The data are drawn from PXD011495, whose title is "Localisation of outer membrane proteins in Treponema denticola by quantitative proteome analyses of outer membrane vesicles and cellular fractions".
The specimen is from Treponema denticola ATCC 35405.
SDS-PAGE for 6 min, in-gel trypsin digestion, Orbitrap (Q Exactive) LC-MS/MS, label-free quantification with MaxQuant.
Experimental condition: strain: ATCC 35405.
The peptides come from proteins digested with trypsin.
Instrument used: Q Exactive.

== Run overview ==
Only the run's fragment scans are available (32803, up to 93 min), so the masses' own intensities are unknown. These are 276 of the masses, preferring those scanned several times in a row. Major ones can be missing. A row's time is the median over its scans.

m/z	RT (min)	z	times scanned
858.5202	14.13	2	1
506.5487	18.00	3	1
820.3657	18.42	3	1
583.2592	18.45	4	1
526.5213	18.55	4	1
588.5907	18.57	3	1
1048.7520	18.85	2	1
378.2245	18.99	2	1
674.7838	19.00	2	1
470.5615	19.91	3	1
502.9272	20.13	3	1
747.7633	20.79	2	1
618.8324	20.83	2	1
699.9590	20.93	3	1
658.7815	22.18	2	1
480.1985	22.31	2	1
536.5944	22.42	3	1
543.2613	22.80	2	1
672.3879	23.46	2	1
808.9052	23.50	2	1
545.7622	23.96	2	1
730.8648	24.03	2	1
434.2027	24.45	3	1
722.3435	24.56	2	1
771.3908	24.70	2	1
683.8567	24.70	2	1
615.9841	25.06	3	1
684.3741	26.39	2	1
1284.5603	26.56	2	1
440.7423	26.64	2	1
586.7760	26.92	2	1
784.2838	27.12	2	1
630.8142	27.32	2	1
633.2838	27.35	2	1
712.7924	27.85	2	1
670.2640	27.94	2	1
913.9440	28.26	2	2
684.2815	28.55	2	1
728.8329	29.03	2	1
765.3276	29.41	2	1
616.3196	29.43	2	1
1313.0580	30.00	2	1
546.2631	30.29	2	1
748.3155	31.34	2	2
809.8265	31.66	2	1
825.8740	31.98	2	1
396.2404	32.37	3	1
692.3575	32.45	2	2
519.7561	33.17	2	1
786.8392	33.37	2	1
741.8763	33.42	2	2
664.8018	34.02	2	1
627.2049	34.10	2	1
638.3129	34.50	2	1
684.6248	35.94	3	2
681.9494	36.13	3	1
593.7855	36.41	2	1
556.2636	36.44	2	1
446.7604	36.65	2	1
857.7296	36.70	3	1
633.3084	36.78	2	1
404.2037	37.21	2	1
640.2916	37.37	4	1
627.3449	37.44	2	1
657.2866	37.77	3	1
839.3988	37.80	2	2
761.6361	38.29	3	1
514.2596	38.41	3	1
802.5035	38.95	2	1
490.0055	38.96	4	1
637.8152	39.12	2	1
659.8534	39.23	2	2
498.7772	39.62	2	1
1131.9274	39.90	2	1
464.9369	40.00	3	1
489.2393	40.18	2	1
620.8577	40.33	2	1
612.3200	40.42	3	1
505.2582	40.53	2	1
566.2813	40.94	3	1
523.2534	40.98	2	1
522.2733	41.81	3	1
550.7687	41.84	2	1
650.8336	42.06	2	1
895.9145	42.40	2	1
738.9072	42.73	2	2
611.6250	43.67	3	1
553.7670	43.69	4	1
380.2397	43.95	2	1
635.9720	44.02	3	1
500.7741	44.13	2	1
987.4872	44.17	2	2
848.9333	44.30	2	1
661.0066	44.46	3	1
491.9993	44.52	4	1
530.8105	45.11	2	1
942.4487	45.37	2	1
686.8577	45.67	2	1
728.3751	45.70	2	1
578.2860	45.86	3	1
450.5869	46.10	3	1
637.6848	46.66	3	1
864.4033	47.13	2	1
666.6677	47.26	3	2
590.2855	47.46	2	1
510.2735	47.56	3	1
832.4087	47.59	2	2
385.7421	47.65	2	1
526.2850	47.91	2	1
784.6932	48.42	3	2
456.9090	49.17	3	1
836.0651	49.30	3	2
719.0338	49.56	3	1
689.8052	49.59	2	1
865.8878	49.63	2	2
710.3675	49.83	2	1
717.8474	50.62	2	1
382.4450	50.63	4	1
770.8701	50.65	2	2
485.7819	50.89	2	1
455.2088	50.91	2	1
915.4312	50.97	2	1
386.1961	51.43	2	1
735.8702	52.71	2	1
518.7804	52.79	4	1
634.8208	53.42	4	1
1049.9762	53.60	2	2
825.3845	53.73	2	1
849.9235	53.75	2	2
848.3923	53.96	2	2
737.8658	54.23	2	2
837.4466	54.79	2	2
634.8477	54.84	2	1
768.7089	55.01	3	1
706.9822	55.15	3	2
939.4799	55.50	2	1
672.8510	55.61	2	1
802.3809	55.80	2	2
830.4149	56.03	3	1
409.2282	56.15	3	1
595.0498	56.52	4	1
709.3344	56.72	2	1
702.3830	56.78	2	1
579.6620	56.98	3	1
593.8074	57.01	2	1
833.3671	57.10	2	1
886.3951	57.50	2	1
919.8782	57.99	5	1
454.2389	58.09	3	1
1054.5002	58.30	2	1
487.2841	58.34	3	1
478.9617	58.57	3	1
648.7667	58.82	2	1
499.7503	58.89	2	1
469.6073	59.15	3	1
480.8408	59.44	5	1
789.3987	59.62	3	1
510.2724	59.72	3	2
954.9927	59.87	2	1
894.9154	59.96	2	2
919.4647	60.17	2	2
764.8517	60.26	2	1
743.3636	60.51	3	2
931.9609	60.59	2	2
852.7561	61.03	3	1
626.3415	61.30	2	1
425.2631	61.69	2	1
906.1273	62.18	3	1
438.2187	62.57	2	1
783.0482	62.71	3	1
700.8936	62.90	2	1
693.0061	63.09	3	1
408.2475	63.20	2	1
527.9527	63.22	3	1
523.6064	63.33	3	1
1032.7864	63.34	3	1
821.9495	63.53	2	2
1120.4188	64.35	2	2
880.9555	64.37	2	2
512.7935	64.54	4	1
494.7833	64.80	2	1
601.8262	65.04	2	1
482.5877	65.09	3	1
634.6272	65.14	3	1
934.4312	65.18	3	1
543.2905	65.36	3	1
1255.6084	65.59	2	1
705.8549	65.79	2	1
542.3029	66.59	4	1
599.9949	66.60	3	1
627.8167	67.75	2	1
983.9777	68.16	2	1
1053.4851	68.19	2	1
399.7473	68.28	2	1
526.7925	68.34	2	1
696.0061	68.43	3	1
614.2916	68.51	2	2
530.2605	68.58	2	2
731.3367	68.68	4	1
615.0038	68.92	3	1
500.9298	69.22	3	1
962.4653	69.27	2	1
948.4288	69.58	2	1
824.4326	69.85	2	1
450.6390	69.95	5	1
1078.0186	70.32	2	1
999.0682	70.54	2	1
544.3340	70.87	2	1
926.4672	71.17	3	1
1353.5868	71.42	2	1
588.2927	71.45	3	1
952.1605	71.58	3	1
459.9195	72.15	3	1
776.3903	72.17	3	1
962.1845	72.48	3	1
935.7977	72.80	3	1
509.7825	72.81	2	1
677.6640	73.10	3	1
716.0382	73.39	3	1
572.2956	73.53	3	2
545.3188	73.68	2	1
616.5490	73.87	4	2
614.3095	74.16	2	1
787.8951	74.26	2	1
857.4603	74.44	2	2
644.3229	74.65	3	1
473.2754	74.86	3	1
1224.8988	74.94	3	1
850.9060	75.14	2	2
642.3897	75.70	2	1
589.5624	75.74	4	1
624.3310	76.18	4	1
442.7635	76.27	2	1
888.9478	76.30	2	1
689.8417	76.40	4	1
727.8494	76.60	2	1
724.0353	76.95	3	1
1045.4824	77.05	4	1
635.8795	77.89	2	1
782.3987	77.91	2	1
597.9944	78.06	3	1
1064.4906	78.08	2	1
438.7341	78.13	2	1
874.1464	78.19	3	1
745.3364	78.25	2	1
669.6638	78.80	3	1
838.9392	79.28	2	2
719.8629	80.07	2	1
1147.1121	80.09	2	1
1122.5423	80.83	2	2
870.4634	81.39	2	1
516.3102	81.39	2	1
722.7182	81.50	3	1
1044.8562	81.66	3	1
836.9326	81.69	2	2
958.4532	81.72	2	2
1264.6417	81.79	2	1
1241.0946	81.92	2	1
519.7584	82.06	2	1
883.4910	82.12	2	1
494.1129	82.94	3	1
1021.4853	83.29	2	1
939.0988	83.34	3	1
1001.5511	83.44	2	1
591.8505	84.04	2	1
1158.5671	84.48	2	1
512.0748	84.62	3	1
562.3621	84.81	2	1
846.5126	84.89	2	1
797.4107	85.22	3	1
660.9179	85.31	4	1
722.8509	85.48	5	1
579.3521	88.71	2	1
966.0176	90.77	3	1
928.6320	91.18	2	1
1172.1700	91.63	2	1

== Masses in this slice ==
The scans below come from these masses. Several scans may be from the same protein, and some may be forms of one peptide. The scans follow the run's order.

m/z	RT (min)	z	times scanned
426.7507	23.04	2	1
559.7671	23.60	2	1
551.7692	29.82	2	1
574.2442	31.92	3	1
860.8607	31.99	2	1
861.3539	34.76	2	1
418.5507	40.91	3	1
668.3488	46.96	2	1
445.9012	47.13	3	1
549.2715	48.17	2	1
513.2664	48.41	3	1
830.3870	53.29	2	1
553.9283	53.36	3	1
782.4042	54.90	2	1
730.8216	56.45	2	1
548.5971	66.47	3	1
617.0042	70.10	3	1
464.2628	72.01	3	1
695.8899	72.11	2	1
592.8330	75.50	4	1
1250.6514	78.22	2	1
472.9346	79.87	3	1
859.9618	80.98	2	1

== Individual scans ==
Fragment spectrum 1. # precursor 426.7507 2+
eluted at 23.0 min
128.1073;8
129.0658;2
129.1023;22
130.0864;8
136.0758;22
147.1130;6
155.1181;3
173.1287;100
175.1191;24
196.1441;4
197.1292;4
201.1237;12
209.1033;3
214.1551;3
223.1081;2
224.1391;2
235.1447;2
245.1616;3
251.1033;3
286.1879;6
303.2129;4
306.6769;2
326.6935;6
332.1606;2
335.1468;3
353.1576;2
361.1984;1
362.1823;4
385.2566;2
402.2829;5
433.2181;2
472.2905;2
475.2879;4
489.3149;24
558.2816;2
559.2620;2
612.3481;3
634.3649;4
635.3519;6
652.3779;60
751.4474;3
Suggested sequence: TVYSVKR - confident
Protein: Chaperone protein DnaK (dnaK, Q73Q16)
Identified fragments: Imm-Y at 136.08, a2 at 173.13, y1 at 175.12, b2 at 201.12, int YS-CO at 223.11, y4 2+ at 245.16, int YS at 251.10, y2-NH3 at 286.19, y2 at 303.21, y5 2+ at 326.69, y3-NH3 at 385.26, y3 at 402.28, y4-NH3 at 472.29, y4 at 489.31, y5-H2O at 634.36, y5-NH3 at 635.35, y5 at 652.38, y6 at 751.45

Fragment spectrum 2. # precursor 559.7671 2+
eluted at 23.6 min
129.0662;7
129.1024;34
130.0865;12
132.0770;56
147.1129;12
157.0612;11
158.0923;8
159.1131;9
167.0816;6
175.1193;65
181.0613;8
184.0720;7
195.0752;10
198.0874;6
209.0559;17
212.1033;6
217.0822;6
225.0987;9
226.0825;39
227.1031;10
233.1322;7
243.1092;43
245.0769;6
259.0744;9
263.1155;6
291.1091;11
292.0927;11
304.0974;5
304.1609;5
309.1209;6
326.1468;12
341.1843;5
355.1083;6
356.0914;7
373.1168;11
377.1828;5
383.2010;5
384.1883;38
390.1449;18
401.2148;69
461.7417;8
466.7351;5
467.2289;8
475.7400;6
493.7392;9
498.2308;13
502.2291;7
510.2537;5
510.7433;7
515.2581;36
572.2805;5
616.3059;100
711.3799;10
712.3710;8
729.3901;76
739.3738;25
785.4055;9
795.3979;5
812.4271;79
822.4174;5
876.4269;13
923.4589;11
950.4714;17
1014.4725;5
Suggested sequence: NQM[Oxidation]ITNPER - confident
Protein: Chaperone protein DnaK (dnaK, Q73Q16)
Identified fragments: y1-NH3 at 158.09, y1 at 175.12, int NP at 212.10, b2-H2O at 225.10, b2-NH3 at 226.08, int PE at 227.10, b2 at 243.11, y2 at 304.16, b3-CH4SO at 326.15, b3-NH3 at 373.12, y3-H2O at 383.20, y3-NH3 at 384.19, b3 at 390.14, y3 at 401.21, y8-H2O 2+ at 493.74, y4-NH3 at 498.23, y4 at 515.26, y5 at 616.31, y6-H2O at 711.38, y6 at 729.39, y7-CH4SO at 812.43, y7 at 876.43

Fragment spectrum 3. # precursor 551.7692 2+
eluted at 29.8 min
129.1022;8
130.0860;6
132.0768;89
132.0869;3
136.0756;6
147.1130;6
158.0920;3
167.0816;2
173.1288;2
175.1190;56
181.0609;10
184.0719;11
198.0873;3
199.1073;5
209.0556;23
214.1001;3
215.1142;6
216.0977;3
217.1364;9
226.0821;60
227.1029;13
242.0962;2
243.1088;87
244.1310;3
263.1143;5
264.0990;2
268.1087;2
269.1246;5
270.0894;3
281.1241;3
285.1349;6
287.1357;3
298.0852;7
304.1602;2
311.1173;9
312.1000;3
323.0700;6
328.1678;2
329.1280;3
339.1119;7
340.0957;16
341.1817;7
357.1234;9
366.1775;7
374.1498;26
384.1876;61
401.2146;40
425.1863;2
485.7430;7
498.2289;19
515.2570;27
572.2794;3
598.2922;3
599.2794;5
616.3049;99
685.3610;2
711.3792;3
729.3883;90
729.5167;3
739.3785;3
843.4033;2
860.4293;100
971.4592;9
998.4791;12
Against scan 2, the neutral mass is about 16.00 Da lighter. The peaks in common include scan 2's b2, y1, y2, y3, y4, y5 and y6. Shifted by that mass: scan 2's b3 to 374.15, y7 to 860.43.
Suggested sequence: NQMITNPER - confident
Protein: Chaperone protein DnaK (dnaK, Q73Q16)
Identified fragments: y1-NH3 at 158.09, y1 at 175.12, int TN-H2O at 198.09, int PE-CO at 199.11, a2 at 215.11, int TN at 216.10, b2-NH3 at 226.08, int PE at 227.10, b2 at 243.11, y2-NH3 at 287.14, y2 at 304.16, b3-NH3 at 357.12, b3 at 374.15, y3-NH3 at 384.19, y3 at 401.21, y8-H2O 2+ at 485.74, y4-NH3 at 498.23, y4 at 515.26, y5-H2O at 598.29, y5-NH3 at 599.28, y5 at 616.30, y6-H2O at 711.38, y6 at 729.39, y7-NH3 at 843.40, y7 at 860.43, y8-NH3 at 971.46

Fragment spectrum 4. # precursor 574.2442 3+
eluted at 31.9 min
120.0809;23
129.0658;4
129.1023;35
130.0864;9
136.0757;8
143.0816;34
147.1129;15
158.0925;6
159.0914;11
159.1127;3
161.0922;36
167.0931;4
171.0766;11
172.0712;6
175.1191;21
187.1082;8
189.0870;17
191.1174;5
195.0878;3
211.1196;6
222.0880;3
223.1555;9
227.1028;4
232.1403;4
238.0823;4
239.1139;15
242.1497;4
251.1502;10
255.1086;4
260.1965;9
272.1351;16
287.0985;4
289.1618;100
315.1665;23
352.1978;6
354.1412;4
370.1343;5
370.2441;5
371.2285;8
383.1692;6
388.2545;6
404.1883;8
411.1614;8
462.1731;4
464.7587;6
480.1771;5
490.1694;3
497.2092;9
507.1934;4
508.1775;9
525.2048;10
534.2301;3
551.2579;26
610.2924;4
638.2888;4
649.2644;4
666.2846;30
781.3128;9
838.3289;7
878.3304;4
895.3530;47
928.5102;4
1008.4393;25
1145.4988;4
Suggested sequence: STNGDTHLGGDDFDNR - confident
Protein: Chaperone protein DnaK (dnaK, Q73Q16)
Identified fragments: Imm-F at 120.08, y1-NH3 at 158.09, a2 at 161.09, b2-H2O at 171.08, int NG at 172.07, y1 at 175.12, b2 at 189.09, int TH-CO at 211.12, int HL-CO at 223.16, int TH at 239.11, int HL at 251.15, y2-NH3 at 272.14, int NGD at 287.10, y2 at 289.16, int THL at 352.20, int DTH at 354.14, y3 at 404.19, y7-NH3 2+ at 411.16, y4-NH3 at 534.23, y4 at 551.26, y5-NH3 at 649.26, y5 at 666.28, y6 at 781.31, y7 at 838.33, y8-NH3 at 878.33, y8 at 895.35, y9 at 1008.44, y10 at 1145.50

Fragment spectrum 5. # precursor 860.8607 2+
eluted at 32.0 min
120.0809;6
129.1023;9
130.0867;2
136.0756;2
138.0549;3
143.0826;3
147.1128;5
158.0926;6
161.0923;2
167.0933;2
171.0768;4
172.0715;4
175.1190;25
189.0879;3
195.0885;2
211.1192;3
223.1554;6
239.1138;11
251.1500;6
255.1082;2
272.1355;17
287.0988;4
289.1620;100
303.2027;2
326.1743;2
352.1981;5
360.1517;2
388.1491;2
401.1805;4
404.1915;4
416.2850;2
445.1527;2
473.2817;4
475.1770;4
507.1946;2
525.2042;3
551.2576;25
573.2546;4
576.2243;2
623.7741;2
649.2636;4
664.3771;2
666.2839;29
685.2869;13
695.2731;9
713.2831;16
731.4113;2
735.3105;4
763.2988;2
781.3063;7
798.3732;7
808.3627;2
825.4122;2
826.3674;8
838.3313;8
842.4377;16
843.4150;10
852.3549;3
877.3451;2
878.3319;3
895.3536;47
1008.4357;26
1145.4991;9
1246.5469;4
The same neutral mass as scan 4, at another charge and at about the same time. Shared peaks include that scan's y3, y4, y5, y6, y7, y8, y9 and y10.
Suggested sequence: STNGDTHLGGDDFDNR - confident
Protein: Chaperone protein DnaK (dnaK, Q73Q16)
Identified fragments: Imm-F at 120.08, y1-NH3 at 158.09, a2 at 161.09, b2-H2O at 171.08, int NG at 172.07, y1 at 175.12, b2 at 189.09, int TH-CO at 211.12, int HL-CO at 223.16, int TH at 239.11, int HL at 251.15, y2-NH3 at 272.14, int NGD at 287.10, y2 at 289.16, int THL at 352.20, b4 at 360.15, int TNGD at 388.15, y3 at 404.19, b5 at 475.18, y4 at 551.26, y10 2+ at 573.25, b6 at 576.22, y11 2+ at 623.77, y5-NH3 at 649.26, y5 at 666.28, a7 at 685.29, b7-H2O at 695.27, b7 at 713.28, y6-H2O at 763.30, y6 at 781.31, a8 at 798.37, b8-H2O at 808.36, b8 at 826.37, y7 at 838.33, precursor-NH3 2+ at 852.35, y8-H2O at 877.35, y8-NH3 at 878.33, y8 at 895.35, y9 at 1008.44, y10 at 1145.50, y11 at 1246.55

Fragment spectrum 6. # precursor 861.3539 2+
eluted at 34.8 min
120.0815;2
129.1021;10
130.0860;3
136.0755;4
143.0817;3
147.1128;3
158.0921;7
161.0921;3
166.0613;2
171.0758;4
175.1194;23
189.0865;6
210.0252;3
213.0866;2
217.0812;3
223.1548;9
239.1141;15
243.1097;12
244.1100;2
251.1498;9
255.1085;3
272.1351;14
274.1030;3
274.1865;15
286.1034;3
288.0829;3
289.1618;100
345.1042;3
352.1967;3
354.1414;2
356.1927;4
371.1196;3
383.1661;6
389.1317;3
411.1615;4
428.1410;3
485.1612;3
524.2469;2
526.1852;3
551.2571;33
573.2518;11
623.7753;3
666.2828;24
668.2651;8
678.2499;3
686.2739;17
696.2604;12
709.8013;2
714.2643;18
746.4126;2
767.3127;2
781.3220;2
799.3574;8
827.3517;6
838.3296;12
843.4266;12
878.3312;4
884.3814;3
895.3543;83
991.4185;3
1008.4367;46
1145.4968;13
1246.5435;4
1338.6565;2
Against scan 4, the neutral mass is about 0.98 Da heavier. Shared peaks include that scan's y1, y2, y4, y5, y7, y8, y9 and y10.
Suggested sequence: STN[Deamidated]GDTHLGGDDFDNR - confident
Protein: Chaperone protein DnaK (dnaK, Q73Q16)
Identified fragments: Imm-F at 120.08, y1-NH3 at 158.09, a2 at 161.09, b2-H2O at 171.08, y1 at 175.12, b2 at 189.09, int TN[Deamidated] at 217.08, int HL-CO at 223.15, int TH at 239.11, int HL at 251.15, y2-NH3 at 272.14, int TN[Deamidated]G at 274.10, b3-H2O at 286.10, int N[Deamidated]GD at 288.08, y2 at 289.16, int GGDD at 345.10, int THL at 352.20, int DTH at 354.14, int TN[Deamidated]GD at 389.13, int GDTH at 411.16, y4 at 551.26, y10 2+ at 573.25, y11 2+ at 623.78, y5 at 666.28, a7 at 686.27, b7-H2O at 696.26, y13 2+ at 709.80, b7 at 714.26, y14 2+ at 767.31, a8 at 799.36, b8 at 827.35, y7 at 838.33, y8-NH3 at 878.33, b9 at 884.38, y8 at 895.35, y9-NH3 at 991.42, y9 at 1008.44, y10 at 1145.50, y11 at 1246.54

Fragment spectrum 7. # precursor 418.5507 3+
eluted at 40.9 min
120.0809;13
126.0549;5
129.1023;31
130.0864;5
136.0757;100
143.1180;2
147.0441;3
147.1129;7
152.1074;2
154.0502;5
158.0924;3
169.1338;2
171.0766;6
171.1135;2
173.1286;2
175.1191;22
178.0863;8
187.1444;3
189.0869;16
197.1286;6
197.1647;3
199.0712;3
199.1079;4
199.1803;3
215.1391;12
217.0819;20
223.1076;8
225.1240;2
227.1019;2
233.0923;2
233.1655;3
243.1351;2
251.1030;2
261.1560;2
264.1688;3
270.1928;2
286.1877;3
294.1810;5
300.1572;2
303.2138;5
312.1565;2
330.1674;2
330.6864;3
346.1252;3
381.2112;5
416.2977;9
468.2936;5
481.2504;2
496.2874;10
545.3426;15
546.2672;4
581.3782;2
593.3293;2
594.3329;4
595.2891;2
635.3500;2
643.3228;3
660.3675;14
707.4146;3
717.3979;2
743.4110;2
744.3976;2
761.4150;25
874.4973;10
Suggested sequence: YSELTDELKR - confident
Protein: Chaperone protein DnaK (dnaK, Q73Q16)
Identified fragments: Imm-Y at 136.08, y1-NH3 at 158.09, y1 at 175.12, int LT-CO at 187.14, int SE-CO at 189.09, int LT-H2O at 197.13, int SE-H2O at 199.07, int LT at 215.14, int SE at 217.08, a2 at 223.11, int EL-H2O at 225.12, b2-H2O at 233.09, int EL at 243.14, b2 at 251.10, y4-H2O 2+ at 264.17, y2-NH3 at 286.19, y2 at 303.21, int SEL-H2O at 312.16, int SEL at 330.17, y5 2+ at 330.69, int TDE at 346.13, y6 2+ at 381.21, y3 at 416.30, y4 at 545.34, y5 at 660.37, y6-H2O at 743.41, y6 at 761.42, y7 at 874.50

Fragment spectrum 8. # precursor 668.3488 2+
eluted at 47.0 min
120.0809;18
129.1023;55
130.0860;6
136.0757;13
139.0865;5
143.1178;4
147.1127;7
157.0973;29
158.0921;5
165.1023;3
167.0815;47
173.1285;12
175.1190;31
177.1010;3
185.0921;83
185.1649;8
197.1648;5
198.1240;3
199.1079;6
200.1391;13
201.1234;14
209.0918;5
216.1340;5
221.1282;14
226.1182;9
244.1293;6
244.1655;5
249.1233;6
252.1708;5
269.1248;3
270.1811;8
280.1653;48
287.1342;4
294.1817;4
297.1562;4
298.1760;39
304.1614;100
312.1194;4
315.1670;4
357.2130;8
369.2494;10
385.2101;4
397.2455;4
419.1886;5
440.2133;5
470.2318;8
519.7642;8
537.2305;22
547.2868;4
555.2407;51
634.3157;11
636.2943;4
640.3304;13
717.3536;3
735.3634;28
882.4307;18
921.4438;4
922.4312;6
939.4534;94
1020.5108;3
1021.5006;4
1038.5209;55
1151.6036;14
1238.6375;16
Suggested sequence: PSIVGFTSKDER - confident
Protein: Chaperone protein DnaK (dnaK, Q73Q16)
Identified fragments: Imm-F at 120.08, a2 at 157.10, y1-NH3 at 158.09, b2-H2O at 167.08, int SI-CO at 173.13, y1 at 175.12, b2 at 185.09, int SK-H2O at 198.12, int SI at 201.12, int SK at 216.13, int FT-CO at 221.13, int KD at 244.13, int FT at 249.12, a3 at 270.18, b3-H2O at 280.17, y2-NH3 at 287.13, b3 at 298.18, y2 at 304.16, int SIVG at 357.21, a4 at 369.25, b4 at 397.25, y3 at 419.19, y8 2+ at 470.23, y9 2+ at 519.76, y4 at 547.29, y5 at 634.32, y6-H2O at 717.35, y6 at 735.36, y7 at 882.43, y8-H2O at 921.44, y8-NH3 at 922.43, y8 at 939.45, y9-H2O at 1020.51, y9-NH3 at 1021.50, y9 at 1038.52, y10 at 1151.60, y11 at 1238.64

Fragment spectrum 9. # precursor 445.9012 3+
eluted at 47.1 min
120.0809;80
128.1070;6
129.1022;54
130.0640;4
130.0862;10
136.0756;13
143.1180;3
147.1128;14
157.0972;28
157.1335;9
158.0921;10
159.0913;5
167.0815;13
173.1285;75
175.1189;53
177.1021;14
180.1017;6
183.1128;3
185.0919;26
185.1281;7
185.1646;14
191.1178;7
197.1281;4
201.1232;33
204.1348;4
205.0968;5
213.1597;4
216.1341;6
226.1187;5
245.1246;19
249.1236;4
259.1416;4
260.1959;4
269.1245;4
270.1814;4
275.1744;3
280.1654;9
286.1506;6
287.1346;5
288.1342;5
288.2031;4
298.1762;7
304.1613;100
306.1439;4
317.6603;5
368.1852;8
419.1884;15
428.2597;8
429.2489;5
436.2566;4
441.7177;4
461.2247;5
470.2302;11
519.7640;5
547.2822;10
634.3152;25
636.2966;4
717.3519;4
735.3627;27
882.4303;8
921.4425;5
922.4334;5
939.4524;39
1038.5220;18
The same neutral mass as scan 8, in a different charge state and at about the same time. Recurring here: scan 8's y4, y5, y6, y7, y8, y8 2+, y9 and y9 2+.
Suggested sequence: PSIVGFTSKDER - confident
Protein: Chaperone protein DnaK (dnaK, Q73Q16)
Identified fragments: Imm-F at 120.08, a2 at 157.10, y1-NH3 at 158.09, b2-H2O at 167.08, int SI-CO at 173.13, y1 at 175.12, int GF-CO at 177.10, int SI-H2O at 183.11, b2 at 185.09, int IV-CO at 185.16, int SI at 201.12, int GF at 205.10, int IV at 213.16, int SK at 216.13, int FT at 249.12, a3 at 270.18, b3-H2O at 280.17, y2-H2O at 286.15, y2-NH3 at 287.13, int GFT-H2O at 288.13, b3 at 298.18, y2 at 304.16, int GFT at 306.14, y5 2+ at 317.66, y6 2+ at 368.19, y3 at 419.19, b5-H2O at 436.26, y7 2+ at 441.72, y8-H2O 2+ at 461.22, y8 2+ at 470.23, y9 2+ at 519.76, y4 at 547.28, y5 at 634.32, y6-H2O at 717.35, y6 at 735.36, y7 at 882.43, y8-H2O at 921.44, y8-NH3 at 922.43, y8 at 939.45, y9 at 1038.52

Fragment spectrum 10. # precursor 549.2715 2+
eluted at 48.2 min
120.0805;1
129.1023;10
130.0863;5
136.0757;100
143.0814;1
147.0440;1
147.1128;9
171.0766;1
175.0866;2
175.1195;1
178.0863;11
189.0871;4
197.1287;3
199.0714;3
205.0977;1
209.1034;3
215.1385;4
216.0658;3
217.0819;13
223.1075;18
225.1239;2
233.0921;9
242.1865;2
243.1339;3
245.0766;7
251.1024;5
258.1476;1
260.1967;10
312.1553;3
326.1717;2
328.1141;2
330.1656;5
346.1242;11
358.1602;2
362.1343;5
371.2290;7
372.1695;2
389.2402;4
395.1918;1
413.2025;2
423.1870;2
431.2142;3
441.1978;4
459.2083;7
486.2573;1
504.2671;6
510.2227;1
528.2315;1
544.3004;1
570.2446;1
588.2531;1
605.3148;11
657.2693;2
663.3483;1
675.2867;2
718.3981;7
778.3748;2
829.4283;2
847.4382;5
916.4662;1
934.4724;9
Compared with scan 7, the neutral mass is about 156.10 Da lighter. The peaks in common include that scan's b2. Moved by the same mass: scan 7's y2 to 147.11 (y1 here), y3 to 260.20 (y2 here), y4 to 389.24 (y3 here), y5 to 504.27 (y4 here), y6 to 605.31 (y5 here).
Suggested sequence: YSELTDELK - confident
Protein: Chaperone protein DnaK (dnaK, Q73Q16)
Identified fragments: y1-H2O at 129.10, y1-NH3 at 130.09, Imm-Y at 136.08, y1 at 147.11, int SE-CO at 189.09, int LT-H2O at 197.13, int SE-H2O at 199.07, int LT at 215.14, int SE at 217.08, a2 at 223.11, int EL-H2O at 225.12, b2-H2O at 233.09, y2-H2O at 242.19, int EL at 243.13, int DE at 245.08, b2 at 251.10, y2 at 260.20, int SEL-H2O at 312.16, int TDE-H2O at 328.11, int SEL at 330.17, int TDE at 346.12, int DEL at 358.16, b3-H2O at 362.13, y3-H2O at 371.23, y3 at 389.24, int SELT at 431.21, int ELTD at 459.21, y4-H2O at 486.26, y4 at 504.27, y5 at 605.31, y6 at 718.40, y7-H2O at 829.43, y7 at 847.44, y8-H2O at 916.47, y8 at 934.47

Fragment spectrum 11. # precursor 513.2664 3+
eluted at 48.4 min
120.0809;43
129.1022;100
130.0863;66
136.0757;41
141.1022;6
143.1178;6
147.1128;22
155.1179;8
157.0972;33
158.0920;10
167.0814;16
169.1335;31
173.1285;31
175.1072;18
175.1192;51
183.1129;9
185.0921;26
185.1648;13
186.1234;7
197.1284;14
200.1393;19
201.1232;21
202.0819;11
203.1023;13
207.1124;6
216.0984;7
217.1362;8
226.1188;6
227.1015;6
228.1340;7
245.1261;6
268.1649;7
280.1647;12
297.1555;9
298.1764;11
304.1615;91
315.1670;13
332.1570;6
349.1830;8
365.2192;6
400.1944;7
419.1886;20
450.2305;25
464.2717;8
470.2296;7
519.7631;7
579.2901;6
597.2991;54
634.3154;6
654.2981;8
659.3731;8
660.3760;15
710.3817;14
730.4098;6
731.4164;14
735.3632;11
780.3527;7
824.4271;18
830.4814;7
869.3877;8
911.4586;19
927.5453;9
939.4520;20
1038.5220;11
Compared with scan 8, this peptide measures about 202.09 Da heavier. Recurring here: scan 8's y2, y3, y5, y6, y8, y8 2+, y9 and y9 2+.
Suggested sequence: TTPSIVGFTSKDER - confident
Protein: Chaperone protein DnaK (dnaK, Q73Q16)
Identified fragments: Imm-F at 120.08, y1-NH3 at 158.09, a2 at 175.11, y1 at 175.12, b2-H2O at 185.09, b2 at 203.10, int PSI-H2O at 280.16, int PSI at 298.18, y2 at 304.16, y3 at 419.19, y8 2+ at 470.23, y9 2+ at 519.76, y5 at 634.32, y6 at 735.36, y8 at 939.45, y9 at 1038.52

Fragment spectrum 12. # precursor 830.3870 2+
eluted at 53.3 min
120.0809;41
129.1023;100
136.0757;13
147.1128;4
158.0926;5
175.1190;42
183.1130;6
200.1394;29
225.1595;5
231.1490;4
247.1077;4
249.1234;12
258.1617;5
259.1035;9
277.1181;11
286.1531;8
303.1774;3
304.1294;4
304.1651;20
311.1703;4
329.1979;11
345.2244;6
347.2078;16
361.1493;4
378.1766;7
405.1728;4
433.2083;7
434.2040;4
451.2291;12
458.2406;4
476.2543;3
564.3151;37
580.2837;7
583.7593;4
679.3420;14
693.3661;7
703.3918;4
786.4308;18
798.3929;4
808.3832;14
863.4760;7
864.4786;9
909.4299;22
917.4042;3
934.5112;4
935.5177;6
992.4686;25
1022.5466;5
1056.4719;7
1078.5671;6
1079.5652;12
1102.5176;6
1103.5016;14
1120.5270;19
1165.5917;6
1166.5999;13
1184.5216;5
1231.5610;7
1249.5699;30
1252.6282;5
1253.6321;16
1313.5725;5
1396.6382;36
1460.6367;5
Suggested sequence: AKFEQM[Oxidation]TEDLFER - confident
Protein: Chaperone protein DnaK (dnaK, Q73Q16)
Identified fragments: Imm-F at 120.08, y1-NH3 at 158.09, y1 at 175.12, b2-NH3 at 183.11, b2 at 200.14, y2-H2O at 286.15, y2 at 304.17, b3-H2O at 329.20, b3 at 347.21, y3-NH3 at 434.20, y3 at 451.23, b4-H2O at 458.24, b4 at 476.25, y4 at 564.32, y9-H2O 2+ at 583.76, y5 at 679.34, precursor-CH4SO 2+ at 798.39, y6 at 808.38, y7 at 909.43, y8-CH4SO at 992.47, y8 at 1056.47, y9-CH4SO at 1120.53, y9 at 1184.52, y10-CH4SO at 1249.57, y10 at 1313.57, y11-CH4SO at 1396.64, y11 at 1460.64

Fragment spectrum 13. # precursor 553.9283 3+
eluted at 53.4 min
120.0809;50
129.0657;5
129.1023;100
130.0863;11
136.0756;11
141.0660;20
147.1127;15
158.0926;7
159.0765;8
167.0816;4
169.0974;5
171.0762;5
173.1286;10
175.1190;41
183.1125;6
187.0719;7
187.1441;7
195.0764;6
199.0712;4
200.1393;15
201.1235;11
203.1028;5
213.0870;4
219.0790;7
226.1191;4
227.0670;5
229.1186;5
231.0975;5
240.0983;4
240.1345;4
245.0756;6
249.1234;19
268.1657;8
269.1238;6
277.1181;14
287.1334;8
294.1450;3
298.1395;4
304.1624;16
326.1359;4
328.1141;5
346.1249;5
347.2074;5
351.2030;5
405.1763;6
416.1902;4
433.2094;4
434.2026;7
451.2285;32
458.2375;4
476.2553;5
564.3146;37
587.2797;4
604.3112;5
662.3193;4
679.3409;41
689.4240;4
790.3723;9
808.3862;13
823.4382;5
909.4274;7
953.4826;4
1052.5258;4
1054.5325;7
Same neutral mass as scan 12, in a different charge state and at about the same time. Recurring here: scan 12's b4, y1, y2, y3, y4, y5, y6 and y7.
Suggested sequence: AKFEQM[Oxidation]TEDLFER - confident
Protein: Chaperone protein DnaK (dnaK, Q73Q16)
Identified fragments: Imm-F at 120.08, y1-NH3 at 158.09, y1 at 175.12, b2-NH3 at 183.11, b2 at 200.14, int DL-CO at 201.12, int TE-CO at 203.10, int TE-H2O at 213.09, y3 2+ at 226.12, int ED-H2O at 227.07, int DL at 229.12, int TE at 231.10, int ED at 245.08, int FE-CO at 249.12, int FE at 277.12, y2-NH3 at 287.13, b5-NH3 2+ at 294.15, y2 at 304.16, int TED-H2O at 328.11, int TED at 346.12, b3 at 347.21, int FEQ at 405.18, y3-NH3 at 434.20, y3 at 451.23, b4-H2O at 458.24, b4 at 476.26, y4 at 564.31, b5-NH3 at 587.28, b5 at 604.31, y5-NH3 at 662.32, y5 at 679.34, y6-H2O at 790.37, y6 at 808.39, y7 at 909.43

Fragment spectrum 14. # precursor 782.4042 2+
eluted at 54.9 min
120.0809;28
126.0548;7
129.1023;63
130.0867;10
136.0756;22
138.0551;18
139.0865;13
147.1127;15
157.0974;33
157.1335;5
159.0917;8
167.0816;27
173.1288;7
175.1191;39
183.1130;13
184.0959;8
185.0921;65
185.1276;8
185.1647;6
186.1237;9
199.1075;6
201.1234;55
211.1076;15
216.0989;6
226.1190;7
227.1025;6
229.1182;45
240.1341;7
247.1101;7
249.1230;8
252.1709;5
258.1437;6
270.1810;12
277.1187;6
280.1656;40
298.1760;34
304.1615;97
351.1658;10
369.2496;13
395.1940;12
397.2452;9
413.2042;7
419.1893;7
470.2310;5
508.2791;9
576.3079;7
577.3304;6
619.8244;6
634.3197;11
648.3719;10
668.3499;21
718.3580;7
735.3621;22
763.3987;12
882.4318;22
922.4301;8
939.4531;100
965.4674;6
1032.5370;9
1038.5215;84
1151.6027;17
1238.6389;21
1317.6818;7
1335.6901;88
Relative to scan 11, this peptide measures about 26.02 Da heavier. The peaks in common include that scan's y1, y2, y3, y5, y6, y8, y8 2+ and y9. Shifted by that mass: that scan's b2 to 229.12.
Suggested sequence: [Delta:H(2)C(2)]-TTPSIVGFTSKDER - likely
Protein: Chaperone protein DnaK (dnaK, Q73Q16), if the peptide is right
Identified fragments: Imm-F at 120.08, int VG-CO at 129.10, int VG at 157.10, int PS-H2O at 167.08, y1 at 175.12, int PS at 185.09, int TP at 199.11, a2 at 201.12, b2-H2O at 211.11, b2 at 229.12, int FT at 249.12, int IVG at 270.18, a3 at 298.18, y2 at 304.16, b4-H2O at 395.19, int PSIV at 397.25, b4 at 413.20, y3 at 419.19, y8 2+ at 470.23, b5-H2O at 508.28, y10 2+ at 576.31, y11 2+ at 619.82, y5 at 634.32, y12 2+ at 668.35, y6 at 735.36, y7 at 882.43, y8-NH3 at 922.43, y8 at 939.45, y9 at 1038.52, y10 at 1151.60, y11 at 1238.64, y12-H2O at 1317.68, y12 at 1335.69

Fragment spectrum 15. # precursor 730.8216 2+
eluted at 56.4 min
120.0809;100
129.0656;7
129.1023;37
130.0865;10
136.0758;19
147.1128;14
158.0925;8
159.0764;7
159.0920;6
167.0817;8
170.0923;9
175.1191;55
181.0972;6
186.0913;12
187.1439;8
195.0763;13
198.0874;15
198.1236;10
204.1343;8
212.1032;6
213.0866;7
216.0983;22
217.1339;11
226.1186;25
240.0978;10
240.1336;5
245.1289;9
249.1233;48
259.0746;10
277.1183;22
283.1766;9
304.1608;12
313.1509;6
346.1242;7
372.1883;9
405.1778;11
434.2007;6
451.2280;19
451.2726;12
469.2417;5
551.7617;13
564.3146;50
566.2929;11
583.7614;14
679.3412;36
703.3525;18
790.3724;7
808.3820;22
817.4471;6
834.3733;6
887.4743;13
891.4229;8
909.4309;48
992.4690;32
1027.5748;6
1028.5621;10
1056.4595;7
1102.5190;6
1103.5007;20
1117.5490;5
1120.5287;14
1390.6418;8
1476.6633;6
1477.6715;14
Compared with scan 12, the neutral mass is about 199.13 Da lighter. The peaks in common include that scan's y1, y2, y3, y4, y5, y6, y7 and y8. Moved by the same mass: scan 12's b4 to 277.12 (b2 here).
Suggested sequence: FEQM[Oxidation]TEDLFER - confident
Protein: Chaperone protein DnaK (dnaK, Q73Q16)
Identified fragments: Imm-F at 120.08, y1-NH3 at 158.09, y1 at 175.12, a2 at 249.12, b2 at 277.12, y2 at 304.16, int TED at 346.12, b3 at 405.18, y3-NH3 at 434.20, y3 at 451.23, y4 at 564.31, y9-H2O 2+ at 583.76, y5 at 679.34, y6-H2O at 790.37, y6 at 808.38, y7-H2O at 891.42, y7 at 909.43, y8-CH4SO at 992.47, y8 at 1056.46, y9-CH4SO at 1120.53

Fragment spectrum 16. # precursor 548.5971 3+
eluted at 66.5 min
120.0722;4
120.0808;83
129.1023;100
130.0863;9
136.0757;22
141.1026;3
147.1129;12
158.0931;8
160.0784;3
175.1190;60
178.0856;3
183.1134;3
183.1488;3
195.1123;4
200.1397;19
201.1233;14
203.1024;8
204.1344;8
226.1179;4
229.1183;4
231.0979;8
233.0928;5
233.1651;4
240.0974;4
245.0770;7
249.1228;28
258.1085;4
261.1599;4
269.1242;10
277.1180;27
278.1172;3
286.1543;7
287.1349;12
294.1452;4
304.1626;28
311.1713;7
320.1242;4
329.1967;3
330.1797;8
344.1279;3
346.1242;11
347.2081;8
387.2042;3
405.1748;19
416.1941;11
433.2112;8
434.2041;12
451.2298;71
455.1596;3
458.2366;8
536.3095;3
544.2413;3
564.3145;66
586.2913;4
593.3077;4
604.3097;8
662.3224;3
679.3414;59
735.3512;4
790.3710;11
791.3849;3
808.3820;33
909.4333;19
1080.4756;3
Relative to scan 12, this peptide measures about 15.99 Da lighter. Shared peaks include that scan's b3, y1, y2, y3, y4, y5, y6 and y7.
Suggested sequence: AKFEQMTEDLFER - confident
Protein: Chaperone protein DnaK (dnaK, Q73Q16)
Identified fragments: Imm-F at 120.08, y1-NH3 at 158.09, y1 at 175.12, b2-NH3 at 183.11, b2 at 200.14, int DL-CO at 201.12, int TE-CO at 203.10, y3 2+ at 226.12, int DL at 229.12, int TE at 231.10, int LF-CO at 233.17, int EQ-H2O at 240.10, int ED at 245.08, int FE-CO at 249.12, int EQ at 258.11, int LF at 261.16, int FE at 277.12, y2-H2O at 286.15, y2-NH3 at 287.13, b5-NH3 2+ at 294.15, y2 at 304.16, b3-H2O at 329.20, b3-NH3 at 330.18, int TED at 346.12, b3 at 347.21, int FEQ at 405.17, y3-NH3 at 434.20, y3 at 451.23, b4-H2O at 458.24, y4 at 564.31, b5 at 604.31, y5 at 679.34, b6 at 735.35, y6-H2O at 790.37, y6 at 808.38, y7 at 909.43, b9 at 1080.48

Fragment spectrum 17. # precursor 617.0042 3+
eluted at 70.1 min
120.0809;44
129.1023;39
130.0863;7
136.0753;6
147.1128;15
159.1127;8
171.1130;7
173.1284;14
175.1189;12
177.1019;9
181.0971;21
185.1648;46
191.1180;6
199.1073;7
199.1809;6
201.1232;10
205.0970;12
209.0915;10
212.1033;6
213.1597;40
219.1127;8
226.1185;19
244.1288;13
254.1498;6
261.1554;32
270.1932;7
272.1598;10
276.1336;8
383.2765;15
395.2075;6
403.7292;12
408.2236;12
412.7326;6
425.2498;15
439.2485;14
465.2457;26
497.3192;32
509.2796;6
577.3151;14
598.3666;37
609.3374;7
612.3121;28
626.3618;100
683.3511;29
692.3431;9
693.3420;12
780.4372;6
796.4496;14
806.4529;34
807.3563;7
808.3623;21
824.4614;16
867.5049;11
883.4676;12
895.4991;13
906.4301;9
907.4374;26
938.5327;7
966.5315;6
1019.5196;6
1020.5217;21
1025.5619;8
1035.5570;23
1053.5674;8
Suggested sequence: RIINEPTAASLAFGFNK - confident
Protein: Chaperone protein DnaK (dnaK, Q73Q16)
Identified fragments: Imm-F at 120.08, y1-H2O at 129.10, y1-NH3 at 130.09, y1 at 147.11, int PT-CO at 171.11, int SL-CO at 173.13, int FG-CO at 177.10, int PT-H2O at 181.10, int AF-CO at 191.12, int PT at 199.11, int SL at 201.12, int FG at 205.10, int AF at 219.11, y2-NH3 at 244.13, int ASL-H2O at 254.15, y2 at 261.16, b2 at 270.19, int ASL at 272.16, int AFG at 276.13, b3 at 383.28, b7-H2O 2+ at 403.73, y3 at 408.22, b7 2+ at 412.73, b8-H2O 2+ at 439.25, y4 at 465.25, b4 at 497.32, a5 at 598.37, b5-NH3 at 609.34, y5 at 612.31, b5 at 626.36, y6 at 683.35, b7-H2O at 806.45, b7 at 824.46, a8 at 867.50, y8 at 883.47, b8 at 895.50, b9 at 966.53, b10-H2O at 1035.56, b10 at 1053.57

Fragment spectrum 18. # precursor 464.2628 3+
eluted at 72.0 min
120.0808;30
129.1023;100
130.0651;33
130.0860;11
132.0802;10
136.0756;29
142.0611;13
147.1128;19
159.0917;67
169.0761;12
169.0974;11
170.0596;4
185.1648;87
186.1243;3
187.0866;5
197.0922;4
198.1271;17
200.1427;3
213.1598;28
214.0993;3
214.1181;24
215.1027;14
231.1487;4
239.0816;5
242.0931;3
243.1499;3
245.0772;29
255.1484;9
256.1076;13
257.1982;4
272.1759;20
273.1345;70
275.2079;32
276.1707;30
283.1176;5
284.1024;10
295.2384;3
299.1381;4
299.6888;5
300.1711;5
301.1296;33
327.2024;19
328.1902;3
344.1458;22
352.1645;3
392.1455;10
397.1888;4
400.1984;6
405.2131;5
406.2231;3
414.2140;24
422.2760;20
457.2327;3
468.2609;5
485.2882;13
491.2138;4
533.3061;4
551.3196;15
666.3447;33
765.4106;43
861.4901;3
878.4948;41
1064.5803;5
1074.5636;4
Suggested sequence: IVNWLVDEFKK - confident
Protein: Chaperone protein DnaK (dnaK, Q73Q16)
Identified fragments: Imm-F at 120.08, y1-H2O at 129.10, y1-NH3 at 130.09, y1 at 147.11, Imm-W at 159.09, a2 at 185.16, int VN-CO at 186.12, b2 at 213.16, int VN at 214.12, int VD at 215.10, int DE at 245.08, y2-H2O at 257.20, int WL-CO at 272.18, int NW-CO at 273.13, y2 at 275.21, int FK at 276.17, int WL at 300.17, int NW at 301.13, b3 at 327.20, int VDE at 344.15, int DEF at 392.15, int VNW at 400.20, int EFK at 405.21, int NWL at 414.21, y3 at 422.28, int LVDE at 457.23, int VDEF at 491.21, y4-H2O at 533.31, y4 at 551.32, y5 at 666.34, y6 at 765.41, y7 at 878.49, y8 at 1064.58

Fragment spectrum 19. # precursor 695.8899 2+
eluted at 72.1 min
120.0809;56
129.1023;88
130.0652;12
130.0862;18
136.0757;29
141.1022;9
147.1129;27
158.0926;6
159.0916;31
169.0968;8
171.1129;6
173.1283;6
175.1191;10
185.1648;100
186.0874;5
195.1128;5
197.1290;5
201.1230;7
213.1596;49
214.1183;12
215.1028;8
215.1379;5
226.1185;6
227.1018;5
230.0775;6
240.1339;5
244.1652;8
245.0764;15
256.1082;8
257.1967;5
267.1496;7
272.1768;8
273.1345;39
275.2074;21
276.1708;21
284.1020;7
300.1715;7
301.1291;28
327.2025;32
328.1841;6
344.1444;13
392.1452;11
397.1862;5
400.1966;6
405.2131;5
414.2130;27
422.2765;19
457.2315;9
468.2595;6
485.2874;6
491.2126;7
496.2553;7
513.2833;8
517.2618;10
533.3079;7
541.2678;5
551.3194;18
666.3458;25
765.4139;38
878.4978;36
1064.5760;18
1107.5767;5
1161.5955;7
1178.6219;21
Same neutral mass as scan 18, in a different charge state and at about the same time. The peaks in common include scan 18's y1, y2, y3, y4, y5, y6, y7 and y8.
Suggested sequence: IVNWLVDEFKK - confident
Protein: Chaperone protein DnaK (dnaK, Q73Q16)
Identified fragments: Imm-F at 120.08, y1-H2O at 129.10, y1-NH3 at 130.09, y1 at 147.11, Imm-W at 159.09, a2 at 185.16, b2 at 213.16, int VN at 214.12, int VD at 215.10, int DE at 245.08, y2-H2O at 257.20, int WL-CO at 272.18, int NW-CO at 273.13, y2 at 275.21, int FK at 276.17, int WL at 300.17, int NW at 301.13, b3 at 327.20, int LVD at 328.18, int VDE at 344.14, int DEF at 392.15, int VNW at 400.20, int EFK at 405.21, int NWL at 414.21, y3 at 422.28, int LVDE at 457.23, a4 at 485.29, int VDEF at 491.21, b4-NH3 at 496.26, b4 at 513.28, y4-H2O at 533.31, y4 at 551.32, y5 at 666.35, y6 at 765.41, y7 at 878.50, y8 at 1064.58, y9-NH3 at 1161.60, y9 at 1178.62

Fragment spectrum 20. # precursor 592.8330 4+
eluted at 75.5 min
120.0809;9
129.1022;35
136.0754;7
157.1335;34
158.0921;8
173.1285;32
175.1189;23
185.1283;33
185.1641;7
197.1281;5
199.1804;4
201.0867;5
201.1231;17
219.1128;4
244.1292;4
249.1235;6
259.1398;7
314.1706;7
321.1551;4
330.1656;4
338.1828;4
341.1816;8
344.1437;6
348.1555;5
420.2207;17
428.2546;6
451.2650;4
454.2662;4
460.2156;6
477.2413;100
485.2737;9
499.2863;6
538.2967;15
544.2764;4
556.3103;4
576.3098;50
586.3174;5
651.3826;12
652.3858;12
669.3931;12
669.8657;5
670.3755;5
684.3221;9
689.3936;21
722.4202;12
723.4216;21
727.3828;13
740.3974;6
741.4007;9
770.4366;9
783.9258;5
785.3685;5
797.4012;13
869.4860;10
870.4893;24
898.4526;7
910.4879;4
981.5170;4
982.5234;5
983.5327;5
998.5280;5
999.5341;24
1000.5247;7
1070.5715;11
Suggested sequence: ALKDAGITPDKIDDILLVGGSTR - confident
Protein: Chaperone protein DnaK (dnaK, Q73Q16)
Identified fragments: a2 at 157.13, y1-NH3 at 158.09, y1 at 175.12, b2 at 185.13, int KD at 244.13, y2-NH3 at 259.14, int PDK at 341.18, int IDD at 344.14, y4 at 420.22, b4 at 428.25, int PDKI at 454.27, y5-NH3 at 460.22, y5 at 477.24, b5 at 499.29, b6-H2O at 538.30, b6 at 556.31, y6 at 576.31, b7-H2O at 651.38, b7 at 669.39, b13 2+ at 669.87, int PDKIDD at 684.32, y7 at 689.39, b14 2+ at 727.38, b8 at 770.44, b15 2+ at 783.93, b10 at 982.52, b10 isotope at 983.53

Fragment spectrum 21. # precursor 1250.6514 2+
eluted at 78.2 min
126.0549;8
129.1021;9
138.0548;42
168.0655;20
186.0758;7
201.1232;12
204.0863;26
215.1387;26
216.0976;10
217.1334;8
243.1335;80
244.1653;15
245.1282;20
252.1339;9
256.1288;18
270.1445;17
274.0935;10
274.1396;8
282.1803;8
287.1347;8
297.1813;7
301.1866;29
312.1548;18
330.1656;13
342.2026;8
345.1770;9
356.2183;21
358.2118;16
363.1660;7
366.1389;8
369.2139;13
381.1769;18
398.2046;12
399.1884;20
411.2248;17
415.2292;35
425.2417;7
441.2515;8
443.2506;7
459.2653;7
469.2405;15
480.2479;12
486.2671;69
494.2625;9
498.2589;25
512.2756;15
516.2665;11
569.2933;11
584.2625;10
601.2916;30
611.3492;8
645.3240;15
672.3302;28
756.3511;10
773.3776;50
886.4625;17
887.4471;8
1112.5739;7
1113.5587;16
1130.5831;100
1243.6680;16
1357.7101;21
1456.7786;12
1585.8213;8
Suggested sequence: IELSSVANTEVNLPFITADANGPK - confident
Protein: Chaperone protein DnaK (dnaK, Q73Q16)
Identified fragments: y1-H2O at 129.10, int LS at 201.12, a2 at 215.14, int NT at 216.10, int PF-CO at 217.13, b2 at 243.13, y2 at 244.17, int PF at 245.13, int SSV-H2O at 256.13, int SSV at 274.14, int ANT at 287.13, y3 at 301.19, int ELS-H2O at 312.15, int ELS at 330.17, int SSVA at 345.18, b3 at 356.22, int LPF at 358.21, y4-NH3 at 398.20, y4 at 415.23, b4-H2O at 425.24, b4 at 443.25, y5-NH3 at 469.24, y5 at 486.27, b5-H2O at 512.28, y6-NH3 at 584.26, y6 at 601.29, int PFITAD at 645.32, y7 at 672.33, y8-NH3 at 756.35, y8 at 773.38, y9 at 886.46, y11-H2O at 1112.57, y11-NH3 at 1113.56, y11 at 1130.58, y12 at 1243.67, y13 at 1357.71, y14 at 1456.78, y15 at 1585.82

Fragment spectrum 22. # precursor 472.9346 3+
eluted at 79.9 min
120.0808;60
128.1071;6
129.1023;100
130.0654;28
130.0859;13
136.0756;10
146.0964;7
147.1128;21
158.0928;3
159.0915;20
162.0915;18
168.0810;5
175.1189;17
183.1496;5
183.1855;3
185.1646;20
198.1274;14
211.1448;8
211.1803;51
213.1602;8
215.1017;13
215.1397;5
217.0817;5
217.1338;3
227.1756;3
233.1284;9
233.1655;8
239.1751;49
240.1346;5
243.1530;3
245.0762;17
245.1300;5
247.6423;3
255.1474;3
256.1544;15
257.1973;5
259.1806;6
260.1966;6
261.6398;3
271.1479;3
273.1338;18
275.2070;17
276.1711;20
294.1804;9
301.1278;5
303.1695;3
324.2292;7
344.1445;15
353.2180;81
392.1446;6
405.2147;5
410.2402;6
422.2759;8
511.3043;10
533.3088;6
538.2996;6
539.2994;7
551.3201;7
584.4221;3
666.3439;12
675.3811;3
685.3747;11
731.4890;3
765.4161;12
Against scan 18, the neutral mass is about 26.02 Da heavier. Recurring here: scan 18's y1, y2, y3, y4, y5 and y6. Moved by the same mass: that scan's b2 to 239.18, b3 to 353.22.
Suggested sequence: [Delta:H(2)C(2)]-IVNWLVDEFKK - probable
Protein: Chaperone protein DnaK (dnaK, Q73Q16)
Identified fragments: Imm-F at 120.08, y1-H2O at 129.10, y1-NH3 at 130.09, y1 at 147.11, Imm-W at 159.09, int LV-CO at 185.16, a2 at 211.18, int LV at 213.16, int VD at 215.10, int DE-CO at 217.08, b2 at 239.18, int DE at 245.08, y2-H2O at 257.20, int NW-CO at 273.13, y2 at 275.21, int FK at 276.17, int NW at 301.13, int VDE at 344.14, b3 at 353.22, int DEF at 392.14, int EFK at 405.21, y3 at 422.28, a4 at 511.30, y4-H2O at 533.31, b4 at 539.30, y4 at 551.32, y5 at 666.34, y6 at 765.42

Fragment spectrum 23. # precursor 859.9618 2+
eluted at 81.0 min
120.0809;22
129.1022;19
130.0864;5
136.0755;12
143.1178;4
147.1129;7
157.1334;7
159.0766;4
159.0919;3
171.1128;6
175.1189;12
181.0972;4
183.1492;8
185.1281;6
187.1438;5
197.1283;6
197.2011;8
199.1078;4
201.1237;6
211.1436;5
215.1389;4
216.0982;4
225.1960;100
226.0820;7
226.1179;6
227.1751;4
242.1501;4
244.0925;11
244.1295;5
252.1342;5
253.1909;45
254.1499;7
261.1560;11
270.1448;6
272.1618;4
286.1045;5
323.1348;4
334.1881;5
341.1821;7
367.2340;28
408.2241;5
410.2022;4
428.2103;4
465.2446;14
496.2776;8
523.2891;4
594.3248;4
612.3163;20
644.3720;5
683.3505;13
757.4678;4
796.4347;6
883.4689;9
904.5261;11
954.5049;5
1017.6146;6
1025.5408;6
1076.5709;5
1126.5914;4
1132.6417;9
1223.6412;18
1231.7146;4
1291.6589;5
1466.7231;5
Against scan 17, the neutral mass is about 130.08 Da lighter. The peaks in common include scan 17's y1, y2, y3, y4, y5, y6 and y8. Moved by the same mass: that scan's b3 to 253.19 (b2 here), b4 to 367.23 (b3 here), b5 to 496.28 (b4 here).
Suggested sequence: [Delta:H(2)C(2)]-IINEPTAASLAFGFNK - probable
Protein: Chaperone protein DnaK (dnaK, Q73Q16)
Identified fragments: Imm-F at 120.08, y1-H2O at 129.10, y1-NH3 at 130.09, y1 at 147.11, int LA-CO at 157.13, int AS at 159.08, int PT-CO at 171.11, int PT-H2O at 181.10, int LA at 185.13, int PT at 199.11, int SL at 201.12, int NE-CO at 216.10, a2 at 225.20, int NE-H2O at 226.08, int NE at 244.09, y2-NH3 at 244.13, int PTA-H2O at 252.13, b2 at 253.19, int ASL-H2O at 254.15, y2 at 261.16, int PTA at 270.14, int ASL at 272.16, int PTAA at 341.18, b3 at 367.23, y3 at 408.22, y4 at 465.24, b4 at 496.28, y5 at 612.32, y6 at 683.35, y7 at 796.43, y8 at 883.47, y9 at 954.50, y10 at 1025.54, y11 at 1126.59, y12 at 1223.64, y14 at 1466.72

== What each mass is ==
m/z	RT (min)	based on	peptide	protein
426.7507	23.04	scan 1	TVYSVKR	dnaK
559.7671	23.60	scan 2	NQM[Oxidation]ITNPER	dnaK
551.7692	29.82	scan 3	NQMITNPER	dnaK
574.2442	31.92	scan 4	STNGDTHLGGDDFDNR	dnaK
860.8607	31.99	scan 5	STNGDTHLGGDDFDNR	dnaK
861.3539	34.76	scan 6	STN[Deamidated]GDTHLGGDDFDNR	dnaK
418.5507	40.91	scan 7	YSELTDELKR	dnaK
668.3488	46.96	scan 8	PSIVGFTSKDER	dnaK
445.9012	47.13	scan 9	PSIVGFTSKDER	dnaK
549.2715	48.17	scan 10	YSELTDELK	dnaK
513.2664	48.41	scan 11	TTPSIVGFTSKDER	dnaK
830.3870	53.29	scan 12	AKFEQM[Oxidation]TEDLFER	dnaK
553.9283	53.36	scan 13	AKFEQM[Oxidation]TEDLFER	dnaK
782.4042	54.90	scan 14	[Delta:H(2)C(2)]-TTPSIVGFTSKDER (uncertain)	dnaK, if the peptide is right
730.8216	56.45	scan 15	FEQM[Oxidation]TEDLFER	dnaK
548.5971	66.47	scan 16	AKFEQMTEDLFER	dnaK
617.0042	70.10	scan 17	RIINEPTAASLAFGFNK	dnaK
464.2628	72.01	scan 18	IVNWLVDEFKK	dnaK
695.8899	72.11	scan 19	IVNWLVDEFKK	dnaK
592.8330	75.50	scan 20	ALKDAGITPDKIDDILLVGGSTR	dnaK
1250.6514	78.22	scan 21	IELSSVANTEVNLPFITADANGPK	dnaK
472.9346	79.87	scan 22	[Delta:H(2)C(2)]-IVNWLVDEFKK	dnaK
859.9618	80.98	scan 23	[Delta:H(2)C(2)]-IINEPTAASLAFGFNK	dnaK

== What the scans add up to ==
- Scans 1, 2, 3, 4, 5, 6, 7, 8, 9, 10, 11, 12, 13, 15, 16, 17, 18, 19, 20, 21, 22 and 23: 14 peptides of Chaperone protein DnaK (dnaK, Q73Q16). These scans cover residues 35-48, 56-71, 77-86, 164-180, 214-240, 265-288, 297-309 and 317-339 of its 646 residues. Scan 14 may belong here too.